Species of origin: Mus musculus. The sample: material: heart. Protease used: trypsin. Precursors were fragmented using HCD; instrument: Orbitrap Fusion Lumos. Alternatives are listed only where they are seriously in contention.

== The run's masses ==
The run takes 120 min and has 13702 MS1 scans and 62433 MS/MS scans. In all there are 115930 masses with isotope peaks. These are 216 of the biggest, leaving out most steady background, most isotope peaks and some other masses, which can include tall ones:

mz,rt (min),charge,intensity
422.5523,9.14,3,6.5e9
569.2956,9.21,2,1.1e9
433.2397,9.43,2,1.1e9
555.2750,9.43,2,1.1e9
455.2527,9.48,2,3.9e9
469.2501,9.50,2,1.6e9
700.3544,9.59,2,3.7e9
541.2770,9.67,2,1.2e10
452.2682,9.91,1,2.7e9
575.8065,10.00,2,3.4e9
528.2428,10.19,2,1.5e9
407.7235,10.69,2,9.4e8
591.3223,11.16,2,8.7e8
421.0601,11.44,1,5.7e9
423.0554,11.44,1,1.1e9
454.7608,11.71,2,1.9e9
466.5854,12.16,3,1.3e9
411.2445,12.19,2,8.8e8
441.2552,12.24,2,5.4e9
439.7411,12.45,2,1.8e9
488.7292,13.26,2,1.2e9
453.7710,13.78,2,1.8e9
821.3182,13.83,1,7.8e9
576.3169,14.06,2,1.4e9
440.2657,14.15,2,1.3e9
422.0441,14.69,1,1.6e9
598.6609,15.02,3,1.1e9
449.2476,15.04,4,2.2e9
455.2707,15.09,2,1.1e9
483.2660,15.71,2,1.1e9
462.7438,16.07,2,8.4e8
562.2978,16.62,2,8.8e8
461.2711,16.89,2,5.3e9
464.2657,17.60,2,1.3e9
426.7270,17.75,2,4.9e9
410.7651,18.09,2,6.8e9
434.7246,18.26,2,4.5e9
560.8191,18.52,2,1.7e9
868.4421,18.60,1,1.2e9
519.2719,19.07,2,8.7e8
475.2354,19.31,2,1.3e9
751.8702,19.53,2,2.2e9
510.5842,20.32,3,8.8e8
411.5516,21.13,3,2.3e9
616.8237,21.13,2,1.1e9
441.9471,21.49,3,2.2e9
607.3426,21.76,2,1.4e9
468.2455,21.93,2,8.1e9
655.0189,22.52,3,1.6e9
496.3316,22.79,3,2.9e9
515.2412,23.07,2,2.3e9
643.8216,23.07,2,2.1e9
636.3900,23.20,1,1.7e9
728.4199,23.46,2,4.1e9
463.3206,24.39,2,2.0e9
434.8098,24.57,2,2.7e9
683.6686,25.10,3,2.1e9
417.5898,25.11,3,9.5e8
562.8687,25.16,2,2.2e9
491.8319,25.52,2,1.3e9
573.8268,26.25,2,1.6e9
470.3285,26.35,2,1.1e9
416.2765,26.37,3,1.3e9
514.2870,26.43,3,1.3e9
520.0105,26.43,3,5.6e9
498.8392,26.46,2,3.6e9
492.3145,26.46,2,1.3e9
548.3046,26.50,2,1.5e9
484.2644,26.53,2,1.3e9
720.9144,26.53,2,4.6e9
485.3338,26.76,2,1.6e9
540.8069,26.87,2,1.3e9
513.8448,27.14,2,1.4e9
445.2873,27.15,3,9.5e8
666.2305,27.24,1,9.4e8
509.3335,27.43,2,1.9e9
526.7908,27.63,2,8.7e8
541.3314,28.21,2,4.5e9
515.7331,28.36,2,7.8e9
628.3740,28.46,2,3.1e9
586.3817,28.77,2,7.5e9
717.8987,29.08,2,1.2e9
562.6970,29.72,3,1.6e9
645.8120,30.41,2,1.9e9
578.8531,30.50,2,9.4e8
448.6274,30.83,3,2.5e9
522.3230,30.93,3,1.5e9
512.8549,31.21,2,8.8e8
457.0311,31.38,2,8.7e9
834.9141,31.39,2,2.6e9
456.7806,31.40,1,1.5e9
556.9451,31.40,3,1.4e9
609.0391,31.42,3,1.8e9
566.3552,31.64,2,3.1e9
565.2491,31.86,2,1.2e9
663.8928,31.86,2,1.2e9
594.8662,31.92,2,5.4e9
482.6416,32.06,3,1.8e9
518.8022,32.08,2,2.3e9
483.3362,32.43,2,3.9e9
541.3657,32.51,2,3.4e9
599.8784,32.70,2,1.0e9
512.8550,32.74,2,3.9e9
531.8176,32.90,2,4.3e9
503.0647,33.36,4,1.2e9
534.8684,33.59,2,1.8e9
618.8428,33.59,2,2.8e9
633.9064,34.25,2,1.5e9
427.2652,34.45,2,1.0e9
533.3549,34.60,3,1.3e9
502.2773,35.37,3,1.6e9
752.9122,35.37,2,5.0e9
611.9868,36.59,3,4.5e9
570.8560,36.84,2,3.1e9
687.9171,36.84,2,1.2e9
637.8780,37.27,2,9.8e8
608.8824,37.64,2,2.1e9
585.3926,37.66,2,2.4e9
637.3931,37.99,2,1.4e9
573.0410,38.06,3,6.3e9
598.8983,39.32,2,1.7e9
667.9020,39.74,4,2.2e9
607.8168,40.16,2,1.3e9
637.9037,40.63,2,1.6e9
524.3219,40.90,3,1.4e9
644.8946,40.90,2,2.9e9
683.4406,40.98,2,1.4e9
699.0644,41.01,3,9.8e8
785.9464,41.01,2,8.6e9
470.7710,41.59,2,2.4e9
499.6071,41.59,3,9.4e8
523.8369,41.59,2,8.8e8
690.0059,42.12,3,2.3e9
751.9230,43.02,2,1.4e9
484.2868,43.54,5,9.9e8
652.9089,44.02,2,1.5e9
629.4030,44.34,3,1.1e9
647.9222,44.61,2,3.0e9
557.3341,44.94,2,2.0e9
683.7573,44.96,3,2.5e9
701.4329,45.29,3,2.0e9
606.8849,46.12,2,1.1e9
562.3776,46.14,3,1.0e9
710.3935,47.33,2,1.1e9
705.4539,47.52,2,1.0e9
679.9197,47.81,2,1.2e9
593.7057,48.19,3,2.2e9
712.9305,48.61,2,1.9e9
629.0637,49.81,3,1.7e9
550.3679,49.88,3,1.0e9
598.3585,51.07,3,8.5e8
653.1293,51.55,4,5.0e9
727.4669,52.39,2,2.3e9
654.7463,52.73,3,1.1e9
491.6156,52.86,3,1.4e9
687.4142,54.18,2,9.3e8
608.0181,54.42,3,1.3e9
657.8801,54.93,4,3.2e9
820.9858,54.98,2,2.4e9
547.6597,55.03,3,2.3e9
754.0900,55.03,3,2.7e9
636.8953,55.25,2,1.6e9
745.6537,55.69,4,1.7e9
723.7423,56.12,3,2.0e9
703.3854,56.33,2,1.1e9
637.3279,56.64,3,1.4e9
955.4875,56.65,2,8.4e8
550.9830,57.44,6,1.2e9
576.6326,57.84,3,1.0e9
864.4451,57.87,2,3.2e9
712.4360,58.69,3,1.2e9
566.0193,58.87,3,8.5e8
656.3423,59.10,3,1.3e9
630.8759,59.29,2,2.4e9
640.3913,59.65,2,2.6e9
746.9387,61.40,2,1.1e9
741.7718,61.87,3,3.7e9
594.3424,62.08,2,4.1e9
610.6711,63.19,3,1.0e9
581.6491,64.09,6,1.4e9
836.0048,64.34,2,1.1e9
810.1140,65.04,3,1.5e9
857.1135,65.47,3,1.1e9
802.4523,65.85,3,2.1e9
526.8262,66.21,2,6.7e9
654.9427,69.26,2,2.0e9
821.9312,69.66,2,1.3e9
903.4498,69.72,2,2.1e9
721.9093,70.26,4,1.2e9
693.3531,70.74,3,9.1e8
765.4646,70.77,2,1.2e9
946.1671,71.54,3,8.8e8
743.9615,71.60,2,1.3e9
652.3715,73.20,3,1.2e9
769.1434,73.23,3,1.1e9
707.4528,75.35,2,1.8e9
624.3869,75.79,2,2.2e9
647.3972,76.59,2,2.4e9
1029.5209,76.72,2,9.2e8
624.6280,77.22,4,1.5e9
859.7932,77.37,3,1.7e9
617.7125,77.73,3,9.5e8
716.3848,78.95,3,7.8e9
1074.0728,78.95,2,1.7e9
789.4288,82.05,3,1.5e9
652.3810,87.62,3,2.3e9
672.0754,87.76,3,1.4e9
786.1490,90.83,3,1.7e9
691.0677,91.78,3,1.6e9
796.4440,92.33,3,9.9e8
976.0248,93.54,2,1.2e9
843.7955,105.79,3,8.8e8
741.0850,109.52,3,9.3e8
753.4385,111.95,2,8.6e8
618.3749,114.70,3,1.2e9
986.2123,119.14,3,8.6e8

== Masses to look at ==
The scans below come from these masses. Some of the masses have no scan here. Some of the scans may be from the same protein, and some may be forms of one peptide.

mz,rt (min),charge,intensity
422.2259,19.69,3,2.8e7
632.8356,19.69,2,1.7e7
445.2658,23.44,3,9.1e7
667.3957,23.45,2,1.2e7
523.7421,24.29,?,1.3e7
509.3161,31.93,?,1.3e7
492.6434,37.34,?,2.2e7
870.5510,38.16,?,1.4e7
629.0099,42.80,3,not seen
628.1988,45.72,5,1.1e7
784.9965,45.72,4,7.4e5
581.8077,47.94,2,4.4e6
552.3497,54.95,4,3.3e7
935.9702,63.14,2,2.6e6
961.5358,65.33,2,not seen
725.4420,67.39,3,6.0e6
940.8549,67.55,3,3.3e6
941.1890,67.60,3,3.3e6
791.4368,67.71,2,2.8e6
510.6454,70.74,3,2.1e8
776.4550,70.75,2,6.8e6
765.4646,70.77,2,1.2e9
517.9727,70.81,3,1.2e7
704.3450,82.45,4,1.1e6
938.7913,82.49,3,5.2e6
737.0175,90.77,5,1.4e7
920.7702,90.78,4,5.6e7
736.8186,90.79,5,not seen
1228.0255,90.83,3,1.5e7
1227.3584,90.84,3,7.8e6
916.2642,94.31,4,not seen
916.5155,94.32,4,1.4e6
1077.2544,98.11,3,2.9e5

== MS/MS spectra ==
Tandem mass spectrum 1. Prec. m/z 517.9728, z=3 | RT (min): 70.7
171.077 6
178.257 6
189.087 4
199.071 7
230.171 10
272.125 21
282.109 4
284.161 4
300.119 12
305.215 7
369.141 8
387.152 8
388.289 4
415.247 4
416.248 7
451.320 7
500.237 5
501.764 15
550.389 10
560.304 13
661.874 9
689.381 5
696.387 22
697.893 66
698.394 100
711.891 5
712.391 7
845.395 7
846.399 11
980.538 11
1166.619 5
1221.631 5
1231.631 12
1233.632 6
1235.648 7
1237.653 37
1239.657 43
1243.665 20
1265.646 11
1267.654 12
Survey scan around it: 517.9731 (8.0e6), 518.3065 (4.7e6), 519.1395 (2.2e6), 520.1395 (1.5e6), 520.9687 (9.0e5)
Likeliest peptide: (tmtpro)-FSVNLDVK(tmtpro) and a sodium ion in place of a proton (+21.982 Da), position not fixed by the fragments
Estimated confidence: unlikely, 25%
Could also be: none found
Fragment assignments: 550.389 = y2; 451.320 = y1; 305.215 = whole tag

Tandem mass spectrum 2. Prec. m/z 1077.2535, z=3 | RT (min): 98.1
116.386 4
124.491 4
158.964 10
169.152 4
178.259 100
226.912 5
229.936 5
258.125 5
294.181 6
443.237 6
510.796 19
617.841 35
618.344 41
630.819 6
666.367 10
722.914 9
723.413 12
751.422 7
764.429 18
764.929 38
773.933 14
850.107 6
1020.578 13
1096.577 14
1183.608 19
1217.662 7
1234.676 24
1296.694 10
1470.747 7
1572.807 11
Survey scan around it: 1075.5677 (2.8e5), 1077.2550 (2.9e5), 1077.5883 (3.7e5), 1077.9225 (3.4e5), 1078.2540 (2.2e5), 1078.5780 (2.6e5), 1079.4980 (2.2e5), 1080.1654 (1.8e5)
Likeliest peptide: (tmtpro)-YRIPADVDPLTITSSLSSD(-h2o)GVLTVNGPR
Estimated confidence: unlikely, 15%
Could also be: (tmtpro)-YRIPADVDPLTITSSLSSDGVLT(-h2o)VNGPR, unlikely, 15%; (tmtpro)-YRIPADVDPLTITSSLSS(-h2o)DGVLTVNGPR, unlikely, 5%
Fragment assignments (top candidate): 618.344 = b8(2+) isotope; 764.929 = b11-17(2+); 617.841 = b8(2+); 1234.676 = b8; 1183.608 = y12; 510.796 = b6(2+); 764.429 = b11-18(2+); 1096.577 = y11; 1020.578 = b6; 723.413 = b10(2+) isotope; 1296.694 = y13; 666.367 = b9(2+); 722.914 = b10(2+); 1470.747 = y15; 1217.662 = b8-17; 443.237 = y4

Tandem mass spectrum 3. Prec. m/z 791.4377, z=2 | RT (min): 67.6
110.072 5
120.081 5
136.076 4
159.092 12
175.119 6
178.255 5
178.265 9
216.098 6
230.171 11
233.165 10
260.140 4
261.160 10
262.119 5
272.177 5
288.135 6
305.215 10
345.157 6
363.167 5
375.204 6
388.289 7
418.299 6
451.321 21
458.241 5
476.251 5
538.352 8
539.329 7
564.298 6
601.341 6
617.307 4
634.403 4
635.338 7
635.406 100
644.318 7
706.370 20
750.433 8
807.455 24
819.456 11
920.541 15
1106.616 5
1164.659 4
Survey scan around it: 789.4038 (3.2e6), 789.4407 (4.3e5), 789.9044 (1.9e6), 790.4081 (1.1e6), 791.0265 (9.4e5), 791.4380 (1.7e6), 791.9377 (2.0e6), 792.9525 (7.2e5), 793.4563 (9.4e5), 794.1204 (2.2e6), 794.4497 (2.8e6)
Likeliest peptide: IFNTWLGDPSK(tmtpro)
Estimated confidence: confident, 99%
Could also be: none found
Fragment assignments: 635.406 = y3; 807.455 = y5; 451.321 = y1; 920.541 = y6; 159.092 = imm. W; 261.160 = b2; 233.165 = a2; 305.215 = whole tag; 750.433 = y4; 538.352 = y2; 644.318 = b5-18; 216.098 = internal NT; 345.157 = internal FNT-18; 288.135 = internal TW; 375.204 = b3; 458.241 = b4-18; 363.167 = internal FNT; 262.119 = internal FN; 120.081 = imm. F; 476.251 = b4; 1106.616 = y7; 260.140 = internal TW-28

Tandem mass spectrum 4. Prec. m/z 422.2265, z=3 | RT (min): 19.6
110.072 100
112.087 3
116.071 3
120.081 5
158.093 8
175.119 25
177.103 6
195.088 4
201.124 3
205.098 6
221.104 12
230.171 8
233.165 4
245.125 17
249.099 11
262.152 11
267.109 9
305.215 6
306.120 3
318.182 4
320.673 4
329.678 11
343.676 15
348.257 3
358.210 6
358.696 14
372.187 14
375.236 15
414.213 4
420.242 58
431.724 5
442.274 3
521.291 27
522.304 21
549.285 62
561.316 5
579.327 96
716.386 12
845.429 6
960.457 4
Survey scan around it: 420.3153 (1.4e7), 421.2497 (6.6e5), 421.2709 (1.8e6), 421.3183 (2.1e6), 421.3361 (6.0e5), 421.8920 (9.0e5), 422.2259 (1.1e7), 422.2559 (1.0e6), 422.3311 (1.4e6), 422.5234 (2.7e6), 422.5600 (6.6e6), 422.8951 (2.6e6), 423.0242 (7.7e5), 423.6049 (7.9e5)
Likeliest peptide: (tmtpro)-DEHGFISR
Estimated confidence: confident, 99%
Could also be: none found
Fragment assignments: 110.072 = imm. H; 579.327 = y5; 549.285 = b2; 420.242 = b1; 521.291 = a2; 175.119 = y1; 522.304 = y4; 245.125 = y2-17; 343.676 = b3(2+); 375.236 = y3; 358.696 = y6(2+); 372.187 = b4(2+); 716.386 = y6; 262.152 = y2; 249.099 = internal EH-18; 267.109 = internal EH; 158.093 = y1-17; 305.215 = whole tag; 205.098 = internal GF; 358.210 = y3-17; 177.103 = internal GF-28; 845.429 = y7; 561.316 = y5-18; 120.081 = imm. F; 195.088 = internal HG; 414.213 = y7-18(2+); 318.182 = internal GFI; 112.087 = imm. R-17; 201.124 = internal IS

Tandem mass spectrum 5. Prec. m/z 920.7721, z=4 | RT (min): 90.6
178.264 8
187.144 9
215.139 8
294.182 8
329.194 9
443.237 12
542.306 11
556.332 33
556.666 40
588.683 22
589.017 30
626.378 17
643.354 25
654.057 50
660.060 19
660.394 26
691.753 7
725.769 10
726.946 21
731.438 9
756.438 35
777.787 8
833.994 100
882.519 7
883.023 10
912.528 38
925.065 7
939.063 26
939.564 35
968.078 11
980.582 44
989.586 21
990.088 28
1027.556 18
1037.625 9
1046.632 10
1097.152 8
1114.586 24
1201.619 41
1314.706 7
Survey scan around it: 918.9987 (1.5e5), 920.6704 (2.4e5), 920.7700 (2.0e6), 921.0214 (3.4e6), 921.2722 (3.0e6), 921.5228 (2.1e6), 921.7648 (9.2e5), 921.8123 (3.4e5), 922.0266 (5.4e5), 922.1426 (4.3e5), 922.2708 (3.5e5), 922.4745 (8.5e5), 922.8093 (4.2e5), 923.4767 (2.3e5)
Likeliest peptide: (tmtpro)-K(tmtpro)YRIPADVDPLTITSSLSSDGVLTVNGPR
Estimated confidence: confident, 99%
Could also be: none found
Fragment assignments: 833.994 = b9(2+); 980.582 = b12-18(2+); 1201.619 = y12; 556.666 = b9(3+) isotope; 912.528 = y9; 756.438 = y7; 939.564 = b11(2+) isotope; 556.332 = b9(3+); 589.017 = b10(3+) isotope; 990.088 = b12(2+) isotope; 660.394 = b12(3+) isotope; 939.063 = b11(2+); 643.354 = y6; 1114.586 = y11; 588.683 = b10(3+); 726.946 = b7(2+); 989.586 = b12(2+); 660.060 = b12(3+); 1027.556 = y10; 626.378 = b11(3+); 443.237 = y4; 542.306 = y5; 883.023 = b10(2+) isotope; 187.144 = internal LT-28; 1037.625 = b13-17(2+); 731.438 = b14(3+); 329.194 = y3; 215.139 = internal LT; 882.519 = b10(2+); 1314.706 = y13

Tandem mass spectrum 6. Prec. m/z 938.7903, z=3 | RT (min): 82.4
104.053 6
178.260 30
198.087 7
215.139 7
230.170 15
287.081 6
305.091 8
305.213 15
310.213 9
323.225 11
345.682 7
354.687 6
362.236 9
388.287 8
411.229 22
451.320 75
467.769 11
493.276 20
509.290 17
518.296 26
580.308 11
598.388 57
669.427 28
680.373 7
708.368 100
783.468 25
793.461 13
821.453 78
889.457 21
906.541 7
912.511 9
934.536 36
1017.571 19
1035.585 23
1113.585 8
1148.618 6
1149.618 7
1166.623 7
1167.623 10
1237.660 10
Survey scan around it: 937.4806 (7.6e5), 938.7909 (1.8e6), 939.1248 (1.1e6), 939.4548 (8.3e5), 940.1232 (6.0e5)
Likeliest peptide: (tmtpro)-GMSQLITMAC(cam)GSC(cam)SNENAFK(tmtpro)
Estimated confidence: confident, 99%
Could also be: none found
Fragment assignments: 708.368 = b4; 821.453 = b5; 451.320 = y1; 598.388 = y2; 934.536 = b6; 669.427 = y3; 783.468 = y4; 1035.585 = b7; 493.276 = b2; 1017.571 = b7-18; 305.213 = whole tag; 793.461 = a5; 580.308 = b3; 1237.660 = b9; 362.236 = b1; 912.511 = y5; 305.091 = internal C(cam)GS; 1113.585 = y7; 1149.618 = b8-18 isotope; 680.373 = a4; 215.139 = internal IT; 906.541 = a6; 1166.623 = b8; 104.053 = imm. M; 1148.618 = b8-18; 287.081 = internal C(cam)GS-18

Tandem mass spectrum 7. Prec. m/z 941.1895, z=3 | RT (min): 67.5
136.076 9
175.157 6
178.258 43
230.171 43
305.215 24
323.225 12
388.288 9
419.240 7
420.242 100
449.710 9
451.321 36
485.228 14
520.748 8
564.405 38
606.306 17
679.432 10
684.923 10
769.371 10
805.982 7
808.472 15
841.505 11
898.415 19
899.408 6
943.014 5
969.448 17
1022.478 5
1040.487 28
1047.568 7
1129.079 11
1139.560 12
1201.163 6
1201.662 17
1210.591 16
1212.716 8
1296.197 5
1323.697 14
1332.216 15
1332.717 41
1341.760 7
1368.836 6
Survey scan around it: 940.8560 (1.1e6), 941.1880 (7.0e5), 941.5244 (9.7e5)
Likeliest peptide: (tmtpro)-N(deam)GEYEAAVALEK(tmtpro)QEDLK(tmtpro) with an M+1 precursor
Estimated confidence: probable, 90%
Could also be: none found
Fragment assignments: 420.242 = b1; 564.405 = y2; 451.321 = y1; 1040.487 = b7; 305.215 = whole tag; 898.415 = b5; 606.306 = b3; 1201.662 = y16(2+) isotope; 969.448 = b6; 1210.591 = b9; 808.472 = y4; 1139.560 = b8; 1129.079 = b15(2+); 841.505 = y9(2+); 684.923 = y6(2+); 769.371 = b4; 679.432 = y3; 136.076 = imm. Y; 805.982 = y8(2+); 1201.163 = y16(2+); 1368.836 = y6; 1022.478 = b7-18; 943.014 = b12(2+)

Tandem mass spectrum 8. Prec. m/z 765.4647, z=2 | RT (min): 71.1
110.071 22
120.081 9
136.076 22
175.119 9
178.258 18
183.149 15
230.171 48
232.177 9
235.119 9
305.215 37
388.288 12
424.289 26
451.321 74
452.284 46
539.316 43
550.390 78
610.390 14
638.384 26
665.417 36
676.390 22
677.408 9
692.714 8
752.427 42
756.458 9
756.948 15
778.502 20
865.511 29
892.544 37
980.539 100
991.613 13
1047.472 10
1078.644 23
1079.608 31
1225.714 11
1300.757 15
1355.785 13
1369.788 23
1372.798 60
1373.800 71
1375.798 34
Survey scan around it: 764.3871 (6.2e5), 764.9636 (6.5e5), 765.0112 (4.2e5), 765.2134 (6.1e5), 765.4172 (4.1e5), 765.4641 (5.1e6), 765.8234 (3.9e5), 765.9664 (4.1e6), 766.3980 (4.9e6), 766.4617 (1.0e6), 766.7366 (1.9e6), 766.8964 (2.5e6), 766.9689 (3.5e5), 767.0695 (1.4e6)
Likeliest peptide: (tmtpro)-FSVNLDVK(tmtpro)
Estimated confidence: confident, 99%
Could also be: none found
Fragment assignments: 980.539 = b6; 550.390 = y2; 451.321 = y1; 452.284 = b1; 539.316 = b2; 752.427 = b4; 305.215 = whole tag; 892.544 = y5; 665.417 = y3; 1079.608 = b7; 865.511 = b5; 638.384 = b3; 424.289 = a1; 1078.644 = y7; 778.502 = y4; 756.948 = precursor-17(2+); 610.390 = a3; 991.613 = y6; 120.081 = imm. F; 756.458 = precursor-18(2+)

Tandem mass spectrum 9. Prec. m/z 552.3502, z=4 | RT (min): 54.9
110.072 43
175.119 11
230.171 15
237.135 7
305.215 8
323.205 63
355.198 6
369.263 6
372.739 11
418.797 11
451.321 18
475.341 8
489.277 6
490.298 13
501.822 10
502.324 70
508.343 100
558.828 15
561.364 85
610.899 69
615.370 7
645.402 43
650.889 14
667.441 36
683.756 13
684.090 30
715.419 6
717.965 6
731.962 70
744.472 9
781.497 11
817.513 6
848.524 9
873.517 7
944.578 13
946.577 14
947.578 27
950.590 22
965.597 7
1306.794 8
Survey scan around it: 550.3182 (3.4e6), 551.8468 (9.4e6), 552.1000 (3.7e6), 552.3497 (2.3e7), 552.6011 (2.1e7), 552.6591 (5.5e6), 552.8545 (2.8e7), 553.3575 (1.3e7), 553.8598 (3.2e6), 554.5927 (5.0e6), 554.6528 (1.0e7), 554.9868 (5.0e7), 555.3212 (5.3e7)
Likeliest peptide: (tmtpro)-K(tmtpro)VLGDVIEVHGK(tmtpro)
Estimated confidence: confident, 99%
Could also be: none found
Fragment assignments: 508.343 = y2; 561.364 = b5(2+); 731.962 = b8(2+); 610.899 = b6(2+); 323.205 = y3(2+); 645.402 = y3; 110.072 = imm. H; 667.441 = b7(2+); 451.321 = y1; 418.797 = b2(2+); 781.497 = b9(2+); 372.739 = y4(2+); 744.472 = y4; 305.215 = whole tag; 475.341 = b3(2+); 873.517 = y5; 237.135 = internal VH; 369.263 = b1(2+)

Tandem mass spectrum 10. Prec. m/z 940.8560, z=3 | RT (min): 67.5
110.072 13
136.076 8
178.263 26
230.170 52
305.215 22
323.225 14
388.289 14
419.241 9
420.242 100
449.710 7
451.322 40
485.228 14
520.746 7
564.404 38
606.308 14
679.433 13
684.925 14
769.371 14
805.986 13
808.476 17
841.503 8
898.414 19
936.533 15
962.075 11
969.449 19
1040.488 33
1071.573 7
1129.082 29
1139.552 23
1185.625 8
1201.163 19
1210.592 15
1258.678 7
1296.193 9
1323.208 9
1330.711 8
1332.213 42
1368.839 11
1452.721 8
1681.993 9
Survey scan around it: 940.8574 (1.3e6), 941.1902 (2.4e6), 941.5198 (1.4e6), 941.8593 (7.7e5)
Likeliest peptide: (tmtpro)-N(deam)GEYEAAVALEK(tmtpro)QEDLK(tmtpro)
Estimated confidence: confident, 99%
Could also be: none found
Fragment assignments: 420.242 = b1; 451.322 = y1; 564.404 = y2; 1040.488 = b7; 1129.082 = b15(2+); 1139.552 = b8; 305.215 = whole tag; 898.414 = b5; 969.449 = b6; 1201.163 = y16(2+); 808.476 = y4; 1210.592 = b9; 936.533 = y5; 769.371 = b4; 606.308 = b3; 684.925 = y6(2+); 805.986 = y8(2+); 679.433 = y3; 962.075 = y12(2+); 1368.839 = y6; 1681.993 = y9; 136.076 = imm. Y; 1185.625 = b16(2+); 1452.721 = b11; 841.503 = y9(2+); 1071.573 = b14(2+)

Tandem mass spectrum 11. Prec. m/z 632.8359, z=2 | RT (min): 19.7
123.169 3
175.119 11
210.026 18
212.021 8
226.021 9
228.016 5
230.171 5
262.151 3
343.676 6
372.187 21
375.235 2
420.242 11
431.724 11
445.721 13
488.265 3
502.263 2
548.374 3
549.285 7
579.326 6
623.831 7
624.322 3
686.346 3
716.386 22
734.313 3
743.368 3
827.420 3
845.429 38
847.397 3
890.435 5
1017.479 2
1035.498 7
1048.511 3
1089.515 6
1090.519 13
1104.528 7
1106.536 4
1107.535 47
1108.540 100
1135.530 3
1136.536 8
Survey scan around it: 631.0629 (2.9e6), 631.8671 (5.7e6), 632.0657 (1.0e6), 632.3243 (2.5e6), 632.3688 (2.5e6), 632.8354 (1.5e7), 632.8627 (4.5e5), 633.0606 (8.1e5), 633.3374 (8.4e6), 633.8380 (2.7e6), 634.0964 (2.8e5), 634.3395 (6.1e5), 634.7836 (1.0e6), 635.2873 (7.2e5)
The same neutral mass as scan 4, at another charge and at about the same time. Shared peaks include scan 4's b2, b4(2+), y1, y2, y3, y5, y6 and y7.
Likeliest peptide: (tmtpro)-DEHGFISR
Estimated confidence: confident, 99%
Could also be: none found
Fragment assignments: 845.429 = y7; 716.386 = y6; 372.187 = b4(2+); 445.721 = b5(2+); 175.119 = y1; 420.242 = b1; 549.285 = b2; 623.831 = precursor-18(2+); 579.326 = y5; 890.435 = b5; 827.420 = y7-18; 743.368 = b4; 624.322 = precursor-17(2+); 686.346 = b3; 262.151 = y2; 502.263 = b6(2+); 375.235 = y3

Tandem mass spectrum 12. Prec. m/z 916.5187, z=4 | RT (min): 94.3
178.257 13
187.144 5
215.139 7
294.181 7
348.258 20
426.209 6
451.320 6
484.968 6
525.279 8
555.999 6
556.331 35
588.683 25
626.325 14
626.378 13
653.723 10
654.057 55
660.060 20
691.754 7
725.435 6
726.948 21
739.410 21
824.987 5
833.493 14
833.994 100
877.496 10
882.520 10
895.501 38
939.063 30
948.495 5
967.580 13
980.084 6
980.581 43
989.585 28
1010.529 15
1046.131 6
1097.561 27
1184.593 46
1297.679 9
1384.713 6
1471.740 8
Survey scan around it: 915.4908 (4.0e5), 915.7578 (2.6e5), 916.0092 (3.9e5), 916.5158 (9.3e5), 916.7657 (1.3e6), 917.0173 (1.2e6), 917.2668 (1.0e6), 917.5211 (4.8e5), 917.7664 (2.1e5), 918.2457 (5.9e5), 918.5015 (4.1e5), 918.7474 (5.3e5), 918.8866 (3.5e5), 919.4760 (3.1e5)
Compared with scan 5, this peptide measures about 17.01 Da lighter. The peaks in common include that scan's b9(2+), b9(3+), b10(2+), b10(3+), b11(2+), b11(3+), b12(2+) and b12(3+). Moved by the same mass: scan 5's y5 to 525.279, y6 to 626.325, y7 to 739.410, y9 to 895.501, y10 to 1010.529.
Likeliest peptide: (tmtpro)-K(tmtpro)YRIPADVDPLTITSSLSSDGVLTVN(-nh3)GPR
Estimated confidence: likely, 70%
Could also be: none found
Fragment assignments: 833.994 = b9(2+); 1184.593 = y12; 980.581 = b12-18(2+); 895.501 = y9; 556.331 = b9(3+); 939.063 = b11(2+); 989.585 = b12(2+); 1097.561 = y11; 588.683 = b10(3+); 726.948 = b7(2+); 739.410 = y7; 660.060 = b12(3+); 1010.529 = y10; 626.325 = y6; 626.378 = b11(3+); 877.496 = y9-18; 882.520 = b10(2+); 1297.679 = y13; 525.279 = y5; 1471.740 = y15; 215.139 = internal LT; 1046.131 = b13(2+); 484.968 = b7(3+); 426.209 = y4; 1384.713 = y14; 187.144 = internal LT-28; 824.987 = b9-18(2+)

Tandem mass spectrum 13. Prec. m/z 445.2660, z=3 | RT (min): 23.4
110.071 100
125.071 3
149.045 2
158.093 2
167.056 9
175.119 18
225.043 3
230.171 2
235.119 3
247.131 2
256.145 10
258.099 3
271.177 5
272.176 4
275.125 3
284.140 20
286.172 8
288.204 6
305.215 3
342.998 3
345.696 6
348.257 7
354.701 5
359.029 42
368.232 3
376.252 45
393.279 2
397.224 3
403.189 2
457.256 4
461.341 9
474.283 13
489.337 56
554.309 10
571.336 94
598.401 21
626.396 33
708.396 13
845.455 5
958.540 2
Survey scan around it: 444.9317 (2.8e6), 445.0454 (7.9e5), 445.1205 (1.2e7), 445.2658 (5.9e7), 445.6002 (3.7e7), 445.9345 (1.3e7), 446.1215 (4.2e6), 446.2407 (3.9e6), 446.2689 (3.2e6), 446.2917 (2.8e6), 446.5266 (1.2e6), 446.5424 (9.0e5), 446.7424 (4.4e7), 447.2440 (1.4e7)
Likeliest peptide: (tmtpro)-AIHHPWIR
Estimated confidence: confident, 99%
Could also be: none found
Fragment assignments: 110.071 = imm. H; 571.336 = y4; 489.337 = b2; 376.252 = b1; 626.396 = b3; 598.401 = a3; 284.140 = internal PW; 175.119 = y1; 474.283 = y3; 708.396 = y5; 554.309 = y4-17; 256.145 = internal PW-28; 461.341 = a2; 286.172 = y4(2+); 348.257 = a1; 288.204 = y2; 845.455 = y6; 354.701 = y5(2+); 271.177 = y2-17; 457.256 = y3-17; 235.119 = internal HP; 305.215 = whole tag; 397.224 = internal PWI; 275.125 = internal HH; 158.093 = y1-17; 247.131 = internal HH-28; 958.540 = y7

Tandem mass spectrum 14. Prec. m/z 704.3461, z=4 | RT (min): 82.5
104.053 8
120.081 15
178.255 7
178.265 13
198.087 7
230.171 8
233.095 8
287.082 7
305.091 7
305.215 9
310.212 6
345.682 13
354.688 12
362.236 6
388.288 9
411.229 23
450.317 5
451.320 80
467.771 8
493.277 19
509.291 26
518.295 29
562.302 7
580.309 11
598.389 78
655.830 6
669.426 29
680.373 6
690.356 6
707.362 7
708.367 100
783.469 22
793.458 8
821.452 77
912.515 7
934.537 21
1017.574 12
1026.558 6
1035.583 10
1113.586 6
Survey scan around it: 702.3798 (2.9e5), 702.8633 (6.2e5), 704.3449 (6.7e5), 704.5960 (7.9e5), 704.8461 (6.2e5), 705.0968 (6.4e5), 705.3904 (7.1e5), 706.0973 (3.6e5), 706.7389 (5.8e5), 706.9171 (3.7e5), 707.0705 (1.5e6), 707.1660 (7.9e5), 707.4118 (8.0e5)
Same neutral mass as scan 6, in a different charge state and at about the same time. Shared peaks include that scan's b6, b7, y1, y2, y3, y4, y5 and y7.
Likeliest peptide: (tmtpro)-GMSQLITMAC(cam)GSC(cam)SNENAFK(tmtpro)
Estimated confidence: confident, 99%
Could also be: none found
Fragment assignments: 708.367 = b4; 451.320 = y1; 598.389 = y2; 821.452 = b5; 669.426 = y3; 783.469 = y4; 934.537 = b6; 493.277 = b2; 120.081 = imm. F; 1017.574 = b7-18; 580.309 = b3; 1035.583 = b7; 305.215 = whole tag; 793.458 = a5; 233.095 = internal TM; 104.053 = imm. M; 287.082 = internal C(cam)GS-18; 305.091 = internal C(cam)GS; 562.302 = b3-18; 912.515 = y5; 1113.586 = y7; 680.373 = a4; 690.356 = b4-18; 1026.558 = y6; 362.236 = b1

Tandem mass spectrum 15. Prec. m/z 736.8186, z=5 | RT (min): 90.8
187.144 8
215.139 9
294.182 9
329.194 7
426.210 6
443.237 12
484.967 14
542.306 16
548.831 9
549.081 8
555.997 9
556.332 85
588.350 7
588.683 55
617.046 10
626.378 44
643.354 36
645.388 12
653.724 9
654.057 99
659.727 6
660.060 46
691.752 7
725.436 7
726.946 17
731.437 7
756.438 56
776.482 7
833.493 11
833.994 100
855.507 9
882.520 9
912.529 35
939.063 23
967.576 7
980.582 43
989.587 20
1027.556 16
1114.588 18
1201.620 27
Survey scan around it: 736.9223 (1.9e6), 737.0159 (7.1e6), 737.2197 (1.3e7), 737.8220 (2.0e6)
Same neutral mass as scan 5, at another charge and at about the same time. Recurring here: that scan's y4, y5, y6, y7, y9, y10, y11 and y12.
Likeliest peptide: (tmtpro)-K(tmtpro)YRIPADVDPLTITSSLSSDGVLTVNGPR
Estimated confidence: confident, 99%
Could also be: none found
Fragment assignments: 833.994 = b9(2+); 556.332 = b9(3+); 756.438 = y7; 588.683 = b10(3+); 660.060 = b12(3+); 626.378 = b11(3+); 980.582 = b12-18(2+); 643.354 = y6; 912.529 = y9; 1201.620 = y12; 939.063 = b11(2+); 989.587 = b12(2+); 1114.588 = y11; 726.946 = b7(2+); 1027.556 = y10; 542.306 = y5; 484.967 = b7(3+); 443.237 = y4; 882.520 = b10(2+); 855.507 = y8; 215.139 = internal LT; 187.144 = internal LT-28; 731.437 = b14(3+); 329.194 = y3; 776.482 = b8(2+); 426.210 = y4-17

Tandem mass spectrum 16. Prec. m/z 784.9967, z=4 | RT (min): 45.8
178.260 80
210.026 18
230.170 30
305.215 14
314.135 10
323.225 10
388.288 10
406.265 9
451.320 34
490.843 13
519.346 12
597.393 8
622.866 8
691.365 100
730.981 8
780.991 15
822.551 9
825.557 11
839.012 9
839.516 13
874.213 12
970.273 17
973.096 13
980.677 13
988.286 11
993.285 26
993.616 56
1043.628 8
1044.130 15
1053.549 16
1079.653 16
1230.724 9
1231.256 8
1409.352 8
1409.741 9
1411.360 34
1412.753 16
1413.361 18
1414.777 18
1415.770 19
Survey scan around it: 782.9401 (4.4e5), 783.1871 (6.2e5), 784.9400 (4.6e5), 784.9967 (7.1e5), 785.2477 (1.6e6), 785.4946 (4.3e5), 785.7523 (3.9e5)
Likeliest peptide: (tmtpro)-TIPITREEK(tmtpro)PAVAAAPK(tmtpro)K(tmtpro)
Estimated confidence: probable, 90%
Could also be: none found
Fragment assignments: 451.320 = y1; 1044.130 = b14(2+) isotope; 305.215 = whole tag; 839.516 = b9(2+) isotope; 490.843 = y3(2+); 980.677 = y3; 519.346 = b2; 839.012 = b9(2+); 406.265 = b1; 622.866 = b8(2+); 730.981 = y9(2+); 1043.628 = b14(2+); 597.393 = y6(2+)

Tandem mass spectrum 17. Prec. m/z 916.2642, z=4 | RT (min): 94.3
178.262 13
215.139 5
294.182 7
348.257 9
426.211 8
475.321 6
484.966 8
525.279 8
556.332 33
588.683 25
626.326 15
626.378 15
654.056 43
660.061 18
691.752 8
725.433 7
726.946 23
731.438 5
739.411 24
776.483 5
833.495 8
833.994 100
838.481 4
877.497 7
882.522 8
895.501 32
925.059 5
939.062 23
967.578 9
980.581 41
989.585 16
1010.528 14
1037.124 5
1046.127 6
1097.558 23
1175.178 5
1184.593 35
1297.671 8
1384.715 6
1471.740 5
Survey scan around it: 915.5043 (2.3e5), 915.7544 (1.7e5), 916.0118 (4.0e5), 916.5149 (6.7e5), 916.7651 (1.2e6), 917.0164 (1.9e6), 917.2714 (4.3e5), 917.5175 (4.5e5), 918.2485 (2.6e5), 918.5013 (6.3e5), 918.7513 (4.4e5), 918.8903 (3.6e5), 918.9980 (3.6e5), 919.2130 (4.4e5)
Likeliest peptide: (tmtpro)-K(tmtpro)YRIPADVDPLTIT(-h2o)SSLSSDGVLTVNGPR
Estimated confidence: unlikely, 15%
Could also be: (tmtpro)-K(tmtpro)YRIPADVDPLT(-h2o)ITSSLSSDGVLTVNGPR, unlikely, 15%
Fragment assignments (top candidate): 833.994 = b9(2+); 980.581 = b12-18(2+); 1184.593 = y12-17; 556.332 = b9(3+); 895.501 = y9-17; 588.683 = b10(3+); 739.411 = y7-17; 939.062 = b11(2+); 1097.558 = y11-17; 726.946 = b7(2+); 660.061 = b12(3+); 989.585 = b12(2+); 626.326 = y6-17; 626.378 = b11(3+); 1010.528 = y10-17; 525.279 = y5-17; 1297.671 = y13-17; 426.211 = y4-17; 882.522 = b10(2+); 484.966 = b7(3+); 725.433 = b14(3+); 1384.715 = y14-17; 1046.127 = b13(2+); 1037.124 = b13-18(2+); 1471.740 = y15-17; 215.139 = internal LT; 776.483 = b8(2+); 838.481 = y8-17

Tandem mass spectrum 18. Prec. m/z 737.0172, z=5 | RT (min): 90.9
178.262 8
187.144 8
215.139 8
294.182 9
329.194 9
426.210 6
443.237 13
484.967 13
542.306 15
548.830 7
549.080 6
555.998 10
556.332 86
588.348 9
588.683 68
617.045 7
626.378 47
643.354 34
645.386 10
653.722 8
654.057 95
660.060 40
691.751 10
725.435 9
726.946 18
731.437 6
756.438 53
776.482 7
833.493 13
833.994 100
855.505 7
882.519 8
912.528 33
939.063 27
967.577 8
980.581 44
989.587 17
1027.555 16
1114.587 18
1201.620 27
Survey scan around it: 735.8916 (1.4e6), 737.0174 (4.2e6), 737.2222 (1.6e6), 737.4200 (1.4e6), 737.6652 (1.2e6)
Likeliest peptide: (tmtpro)-K(tmtpro)YRIPADVDPLTITSSLSSDGVLTVNGPR with an M+1 precursor
Estimated confidence: confident, 99%
Could also be: none found
Fragment assignments: 833.994 = b9(2+); 556.332 = b9(3+); 588.683 = b10(3+); 756.438 = y7; 626.378 = b11(3+); 980.581 = b12-18(2+); 660.060 = b12(3+); 643.354 = y6; 912.528 = y9; 939.063 = b11(2+); 1201.620 = y12; 726.946 = b7(2+); 1114.587 = y11; 989.587 = b12(2+); 1027.555 = y10; 542.306 = y5; 484.967 = b7(3+); 443.237 = y4; 329.194 = y3; 187.144 = internal LT-28; 215.139 = internal LT; 882.519 = b10(2+); 776.482 = b8(2+); 855.505 = y8; 731.437 = b14(3+); 426.210 = y4-17

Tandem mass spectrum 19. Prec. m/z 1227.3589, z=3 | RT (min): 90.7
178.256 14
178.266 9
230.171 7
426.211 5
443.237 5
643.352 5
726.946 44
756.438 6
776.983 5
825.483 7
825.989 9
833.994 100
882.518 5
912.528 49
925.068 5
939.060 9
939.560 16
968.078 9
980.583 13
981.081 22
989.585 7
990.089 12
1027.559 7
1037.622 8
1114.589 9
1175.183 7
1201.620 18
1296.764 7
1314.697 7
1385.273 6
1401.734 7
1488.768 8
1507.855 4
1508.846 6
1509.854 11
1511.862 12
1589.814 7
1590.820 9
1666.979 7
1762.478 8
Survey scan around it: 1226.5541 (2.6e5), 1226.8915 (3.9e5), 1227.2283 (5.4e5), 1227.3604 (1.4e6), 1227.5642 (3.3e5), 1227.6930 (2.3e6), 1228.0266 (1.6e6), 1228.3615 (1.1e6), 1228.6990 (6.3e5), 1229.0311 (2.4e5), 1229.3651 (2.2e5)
The same neutral mass as scan 15, in a different charge state and at about the same time. Recurring here: scan 15's b12(2+), y4, y6, y7, y9, y10, y11 and y12.
Likeliest peptide: (tmtpro)-K(tmtpro)YRIPADVDPLTITSSLSSDGVLTVNGPR
Estimated confidence: confident, 99%
Could also be: none found
Fragment assignments: 833.994 = b9(2+); 912.528 = y9; 726.946 = b7(2+); 981.081 = b12-17(2+); 1201.620 = y12; 939.560 = b11(2+) isotope; 980.583 = b12-18(2+); 990.089 = b12(2+) isotope; 1114.589 = y11; 939.060 = b11(2+); 1590.820 = y16 isotope; 825.989 = b9-17(2+) isotope; 1488.768 = y15; 1037.622 = b13-17(2+); 1314.697 = y13; 1589.814 = y16; 989.585 = b12(2+); 825.483 = b9-17(2+); 1666.979 = b9; 1401.734 = y14; 1027.559 = y10; 756.438 = y7; 443.237 = y4; 882.518 = b10(2+); 426.211 = y4-17; 643.352 = y6

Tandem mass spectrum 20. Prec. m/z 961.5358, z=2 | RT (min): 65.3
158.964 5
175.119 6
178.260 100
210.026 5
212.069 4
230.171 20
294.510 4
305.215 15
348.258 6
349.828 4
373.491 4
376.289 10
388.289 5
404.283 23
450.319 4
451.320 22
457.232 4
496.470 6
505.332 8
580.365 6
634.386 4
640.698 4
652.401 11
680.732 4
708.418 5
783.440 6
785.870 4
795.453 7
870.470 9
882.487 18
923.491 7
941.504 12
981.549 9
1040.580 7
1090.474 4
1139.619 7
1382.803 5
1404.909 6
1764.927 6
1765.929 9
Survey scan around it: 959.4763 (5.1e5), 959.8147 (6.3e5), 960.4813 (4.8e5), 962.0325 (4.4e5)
Likeliest peptide: (tmtpro)-VTFMSAVSSQEK(tmtpro)
Estimated confidence: confident, 99%
Could also be: none found
Fragment assignments: 404.283 = b1; 451.320 = y1; 882.487 = y5; 305.215 = whole tag; 941.504 = b6; 652.401 = b3; 376.289 = a1; 981.549 = y6; 870.470 = b5; 505.332 = b2; 1139.619 = y8; 795.453 = y4; 1040.580 = b7; 923.491 = b6-18; 783.440 = b4; 580.365 = y2; 708.418 = y3; 634.386 = b3-18

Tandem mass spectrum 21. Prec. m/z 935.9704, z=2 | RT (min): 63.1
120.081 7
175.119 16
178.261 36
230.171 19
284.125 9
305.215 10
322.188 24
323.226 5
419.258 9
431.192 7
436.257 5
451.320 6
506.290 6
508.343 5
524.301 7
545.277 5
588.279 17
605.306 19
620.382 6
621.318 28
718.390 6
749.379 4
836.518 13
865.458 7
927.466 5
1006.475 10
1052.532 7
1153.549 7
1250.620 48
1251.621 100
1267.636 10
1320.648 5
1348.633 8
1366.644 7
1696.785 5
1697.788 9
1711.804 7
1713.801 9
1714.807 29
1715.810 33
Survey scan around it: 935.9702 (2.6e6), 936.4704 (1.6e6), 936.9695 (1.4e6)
Likeliest peptide: (tmtpro)-NSN(deam)GAAGEFLPGEFR
Estimated confidence: confident, 99%
Could also be: none found
Fragment assignments: 1250.620 = y12; 621.318 = b3; 322.188 = y2; 605.306 = y5; 588.279 = y5-17; 175.119 = y1; 1006.475 = b8; 305.215 = whole tag; 419.258 = b1; 284.125 = internal PGE; 120.081 = imm. F; 1153.549 = b9; 431.192 = internal PGEF; 865.458 = y7; 506.290 = b2; 718.390 = y6; 749.379 = b5

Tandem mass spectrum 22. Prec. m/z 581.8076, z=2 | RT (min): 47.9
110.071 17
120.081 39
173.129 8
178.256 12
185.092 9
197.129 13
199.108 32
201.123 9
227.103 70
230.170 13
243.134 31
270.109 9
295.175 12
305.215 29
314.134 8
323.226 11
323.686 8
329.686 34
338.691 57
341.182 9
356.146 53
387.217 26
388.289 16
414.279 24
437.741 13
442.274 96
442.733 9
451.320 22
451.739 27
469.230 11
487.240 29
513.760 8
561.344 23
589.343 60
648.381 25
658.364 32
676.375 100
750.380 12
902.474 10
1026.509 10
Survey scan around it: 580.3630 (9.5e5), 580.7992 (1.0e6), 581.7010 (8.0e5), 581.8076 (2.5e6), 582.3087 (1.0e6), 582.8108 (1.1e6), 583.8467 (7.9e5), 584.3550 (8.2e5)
Likeliest peptide: (tmtpro)-HFSPEEL
Estimated confidence: probable, 95%
Could also be: none found
Fragment assignments: 676.375 = b3; 442.274 = b1; 227.103 = internal PE; 589.343 = b2; 356.146 = internal PEE; 120.081 = imm. F; 199.108 = internal PE-28; 658.364 = b3-18; 243.134 = y2-18; 487.240 = y4; 305.215 = whole tag; 451.739 = b5(2+); 387.217 = b4(2+); 648.381 = a3; 414.279 = a1; 561.344 = a2; 110.071 = imm. H; 469.230 = y4-18; 902.474 = b5; 185.092 = internal SP; 442.733 = b5-18(2+); 314.134 = internal SPE

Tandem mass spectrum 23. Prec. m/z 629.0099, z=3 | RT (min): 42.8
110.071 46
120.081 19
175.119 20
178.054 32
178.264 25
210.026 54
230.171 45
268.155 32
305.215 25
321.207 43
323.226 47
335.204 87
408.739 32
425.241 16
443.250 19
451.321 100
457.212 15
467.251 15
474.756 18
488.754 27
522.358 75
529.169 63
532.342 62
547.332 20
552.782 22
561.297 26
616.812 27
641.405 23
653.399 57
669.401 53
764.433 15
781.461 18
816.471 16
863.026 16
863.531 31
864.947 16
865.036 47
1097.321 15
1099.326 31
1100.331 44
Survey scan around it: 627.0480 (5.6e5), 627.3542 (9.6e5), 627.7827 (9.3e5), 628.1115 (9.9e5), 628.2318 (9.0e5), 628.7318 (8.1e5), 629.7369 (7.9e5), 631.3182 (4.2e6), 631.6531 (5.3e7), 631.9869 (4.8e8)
Likeliest peptide: (tmtpro)-GIGHFC(cam)QQMAK(tmtpro)
Estimated confidence: confident, 99%
Could also be: none found
Fragment assignments: 451.321 = y1; 335.204 = b4(2+); 522.358 = y2; 532.342 = b3; 653.399 = y3; 669.401 = b4; 110.071 = imm. H; 408.739 = b5(2+); 488.754 = b6(2+); 616.812 = b8(2+); 305.215 = whole tag; 641.405 = a4; 552.782 = b7(2+); 120.081 = imm. F; 781.461 = y4; 816.471 = b5; 764.433 = y4-17

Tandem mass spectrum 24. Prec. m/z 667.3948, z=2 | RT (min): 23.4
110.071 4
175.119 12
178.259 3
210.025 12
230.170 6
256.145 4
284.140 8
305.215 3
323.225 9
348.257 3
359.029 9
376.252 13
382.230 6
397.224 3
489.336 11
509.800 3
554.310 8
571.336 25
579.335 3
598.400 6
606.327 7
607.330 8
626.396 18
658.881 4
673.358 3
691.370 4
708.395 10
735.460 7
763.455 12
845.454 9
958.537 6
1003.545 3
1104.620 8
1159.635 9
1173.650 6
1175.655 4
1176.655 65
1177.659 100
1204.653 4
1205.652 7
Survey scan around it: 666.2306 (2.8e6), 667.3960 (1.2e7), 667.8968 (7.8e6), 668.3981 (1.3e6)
The same neutral mass as scan 13, at another charge and at about the same time. Recurring here: that scan's b1, b2, b3, y1, y4, y5, y6 and y7.
Likeliest peptide: (tmtpro)-AIHHPWIR
Estimated confidence: confident, 99%
Could also be: none found
Fragment assignments: 571.336 = y4; 626.396 = b3; 376.252 = b1; 763.455 = b4; 175.119 = y1; 489.336 = b2; 708.395 = y5; 845.454 = y6; 554.310 = y4-17; 735.460 = a4; 958.537 = y7; 382.230 = b4(2+); 598.400 = a3; 658.881 = precursor-17(2+); 110.071 = imm. H; 691.370 = y5-17; 305.215 = whole tag; 397.224 = internal PWI; 348.257 = a1

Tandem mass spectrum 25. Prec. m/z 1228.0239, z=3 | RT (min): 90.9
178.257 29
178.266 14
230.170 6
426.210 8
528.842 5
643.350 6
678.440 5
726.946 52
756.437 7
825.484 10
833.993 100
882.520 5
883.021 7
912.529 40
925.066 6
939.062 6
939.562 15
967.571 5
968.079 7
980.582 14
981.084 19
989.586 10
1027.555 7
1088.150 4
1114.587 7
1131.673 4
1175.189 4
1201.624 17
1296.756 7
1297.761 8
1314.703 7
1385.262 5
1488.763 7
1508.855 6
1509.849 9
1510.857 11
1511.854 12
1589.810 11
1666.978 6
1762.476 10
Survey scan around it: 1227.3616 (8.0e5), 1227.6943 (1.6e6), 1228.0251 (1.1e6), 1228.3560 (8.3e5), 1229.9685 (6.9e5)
Likeliest peptide: (tmtpro)-K(tmtpro)YRIPADVDPLTITSSLSSDGVLTVNGPR with an M+2 precursor
Estimated confidence: confident, 99%
Could also be: none found
Fragment assignments: 833.993 = b9(2+); 726.946 = b7(2+); 912.529 = y9; 981.084 = b12-18(2+) isotope; 1201.624 = y12; 939.562 = b11(2+) isotope; 980.582 = b12-18(2+); 1510.857 = b23-17(2+); 1589.810 = y16; 825.484 = b9-17(2+); 989.586 = b12(2+); 426.210 = y4-17; 1114.587 = y11; 1488.763 = y15; 1027.555 = y10; 1314.703 = y13; 883.021 = b10(2+) isotope; 756.437 = y7; 643.350 = y6; 1666.978 = b9; 939.062 = b11(2+); 528.842 = b3(2+); 882.520 = b10(2+)

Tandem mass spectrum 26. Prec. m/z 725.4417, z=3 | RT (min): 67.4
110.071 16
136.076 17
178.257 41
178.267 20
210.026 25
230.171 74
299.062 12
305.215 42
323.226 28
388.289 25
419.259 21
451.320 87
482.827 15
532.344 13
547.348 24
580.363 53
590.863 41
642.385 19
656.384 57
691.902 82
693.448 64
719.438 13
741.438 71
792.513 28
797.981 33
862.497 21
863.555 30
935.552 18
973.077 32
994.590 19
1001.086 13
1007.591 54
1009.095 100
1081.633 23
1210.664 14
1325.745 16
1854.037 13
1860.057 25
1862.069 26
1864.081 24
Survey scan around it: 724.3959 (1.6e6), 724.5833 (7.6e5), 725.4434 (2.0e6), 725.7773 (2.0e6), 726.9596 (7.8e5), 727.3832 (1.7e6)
Likeliest peptide: (tmtpro)-NLK(tmtpro)ESMAVLEK(tmtpro)
Estimated confidence: confident, 99%
Could also be: none found
Fragment assignments: 451.320 = y1; 691.902 = b7(2+); 741.438 = b8(2+); 693.448 = y3; 656.384 = b6(2+); 580.363 = y2; 305.215 = whole tag; 590.863 = b5(2+); 797.981 = b9(2+); 863.555 = y5; 792.513 = y4; 547.348 = b4(2+); 1081.633 = y7; 862.497 = b10(2+); 419.259 = b1; 994.590 = y6; 482.827 = b3(2+); 1210.664 = y8; 719.438 = precursor-18(3+); 532.344 = b2

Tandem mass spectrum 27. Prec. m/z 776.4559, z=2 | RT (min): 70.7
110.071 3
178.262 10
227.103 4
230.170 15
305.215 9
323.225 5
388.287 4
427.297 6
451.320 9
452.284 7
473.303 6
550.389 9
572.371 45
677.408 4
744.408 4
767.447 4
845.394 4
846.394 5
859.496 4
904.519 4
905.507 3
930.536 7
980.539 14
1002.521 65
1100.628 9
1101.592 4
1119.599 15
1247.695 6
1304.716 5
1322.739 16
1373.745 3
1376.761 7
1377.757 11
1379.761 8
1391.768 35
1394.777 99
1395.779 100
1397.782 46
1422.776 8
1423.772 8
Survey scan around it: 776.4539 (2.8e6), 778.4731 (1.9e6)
Likeliest peptide: (tmtpro)-FSVNLDVK(tmtpro) + a sodium ion in place of a proton (+21.982 Da) (site open)
Estimated confidence: unlikely, 25%
Could also be: none found
Fragment assignments: 1002.521 = b6; 550.389 = y2; 451.320 = y1; 305.215 = whole tag; 1100.628 = y7; 452.284 = b1; 1101.592 = b7; 767.447 = precursor-18(2+)

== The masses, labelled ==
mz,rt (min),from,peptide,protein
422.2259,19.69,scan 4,(tmtpro)-DEHGFISR,Cryab (or a close relative)
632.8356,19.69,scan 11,(tmtpro)-DEHGFISR,Cryab (or a close relative)
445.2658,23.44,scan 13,(tmtpro)-AIHHPWIR,Cryab
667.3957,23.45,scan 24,(tmtpro)-AIHHPWIR,Cryab
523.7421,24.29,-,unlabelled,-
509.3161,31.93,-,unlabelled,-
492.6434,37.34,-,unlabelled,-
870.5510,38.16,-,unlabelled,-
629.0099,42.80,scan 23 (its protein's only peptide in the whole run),(tmtpro)-GIGHFC(cam)QQMAK(tmtpro),Sdsl (rests on one peptide)
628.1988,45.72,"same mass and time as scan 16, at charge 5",(tmtpro)-TIPITREEK(tmtpro)PAVAAAPK(tmtpro)K(tmtpro),Cryab
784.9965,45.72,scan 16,(tmtpro)-TIPITREEK(tmtpro)PAVAAAPK(tmtpro)K(tmtpro),Cryab
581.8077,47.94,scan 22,(tmtpro)-HFSPEEL,Cryab
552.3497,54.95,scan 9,(tmtpro)-K(tmtpro)VLGDVIEVHGK(tmtpro),Cryab
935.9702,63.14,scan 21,(tmtpro)-NSN(deam)GAAGEFLPGEFR,Ankrd1
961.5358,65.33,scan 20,(tmtpro)-VTFMSAVSSQEK(tmtpro),Lnpep
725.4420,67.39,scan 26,(tmtpro)-NLK(tmtpro)ESMAVLEK(tmtpro),Cab39
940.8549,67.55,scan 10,(tmtpro)-N(deam)GEYEAAVALEK(tmtpro)QEDLK(tmtpro),Ankrd1
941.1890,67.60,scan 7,(tmtpro)-N(deam)GEYEAAVALEK(tmtpro)QEDLK(tmtpro) with an M+1 precursor,Ankrd1
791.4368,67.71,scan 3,IFNTWLGDPSK(tmtpro),Abat
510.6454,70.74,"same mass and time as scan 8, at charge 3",(tmtpro)-FSVNLDVK(tmtpro),Cryab
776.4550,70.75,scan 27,(tmtpro)-FSVNLDVK(tmtpro) + a sodium ion in place of a proton (+21.982 Da) (site open) (only a guess),"Cryab, if the peptide is right"
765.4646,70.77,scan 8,(tmtpro)-FSVNLDVK(tmtpro),Cryab
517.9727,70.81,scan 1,"(tmtpro)-FSVNLDVK(tmtpro), carrying a sodium ion in place of a proton (+21.982 Da) at an undetermined site (only a guess)","Cryab, if the peptide is right"
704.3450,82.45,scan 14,(tmtpro)-GMSQLITMAC(cam)GSC(cam)SNENAFK(tmtpro),Abat
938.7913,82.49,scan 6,(tmtpro)-GMSQLITMAC(cam)GSC(cam)SNENAFK(tmtpro),Abat
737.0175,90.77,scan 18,(tmtpro)-K(tmtpro)YRIPADVDPLTITSSLSSDGVLTVNGPR with an M+1 precursor,Cryab
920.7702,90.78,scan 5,(tmtpro)-K(tmtpro)YRIPADVDPLTITSSLSSDGVLTVNGPR,Cryab
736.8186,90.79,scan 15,(tmtpro)-K(tmtpro)YRIPADVDPLTITSSLSSDGVLTVNGPR,Cryab
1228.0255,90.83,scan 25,(tmtpro)-K(tmtpro)YRIPADVDPLTITSSLSSDGVLTVNGPR with an M+2 precursor,Cryab
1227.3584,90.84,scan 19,(tmtpro)-K(tmtpro)YRIPADVDPLTITSSLSSDGVLTVNGPR,Cryab
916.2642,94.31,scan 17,(tmtpro)-K(tmtpro)YRIPADVDPLTIT(-h2o)SSLSSDGVLTVNGPR (only a guess),"Cryab, if the peptide is right"
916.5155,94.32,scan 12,(tmtpro)-K(tmtpro)YRIPADVDPLTITSSLSSDGVLTVN(-nh3)GPR (uncertain),"Cryab, if the peptide is right"
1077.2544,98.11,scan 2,(tmtpro)-YRIPADVDPLTITSSLSSD(-h2o)GVLTVNGPR (only a guess),"Cryab, if the peptide is right"

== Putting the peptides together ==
- Scans 3, 6 and 14: 2 peptides of 4-aminobutyrate aminotransferase, mitochondrial (Abat, P61922). These scans cover residues 154-173 and 378-388 of its 500 residues.
- Scans 4, 5, 8, 9, 11, 13, 15, 16, 18, 19, 22, 24 and 25: 7 peptides of Alpha-crystallin B chain (Cryab, P23927). These scans cover residues 4-11, 75-89, 92-103, 109-116, 121-149 and 158-175 of its 175 residues. 1 of the peptides could also come from a close relative. Scans 1, 2, 12, 17 and 27 may belong here too.
- Scans 7, 10 and 21: 2 peptides of Ankyrin repeat domain-containing protein 1 (Ankrd1, Q9CR42). These scans cover residues 15-46 of its 319 residues.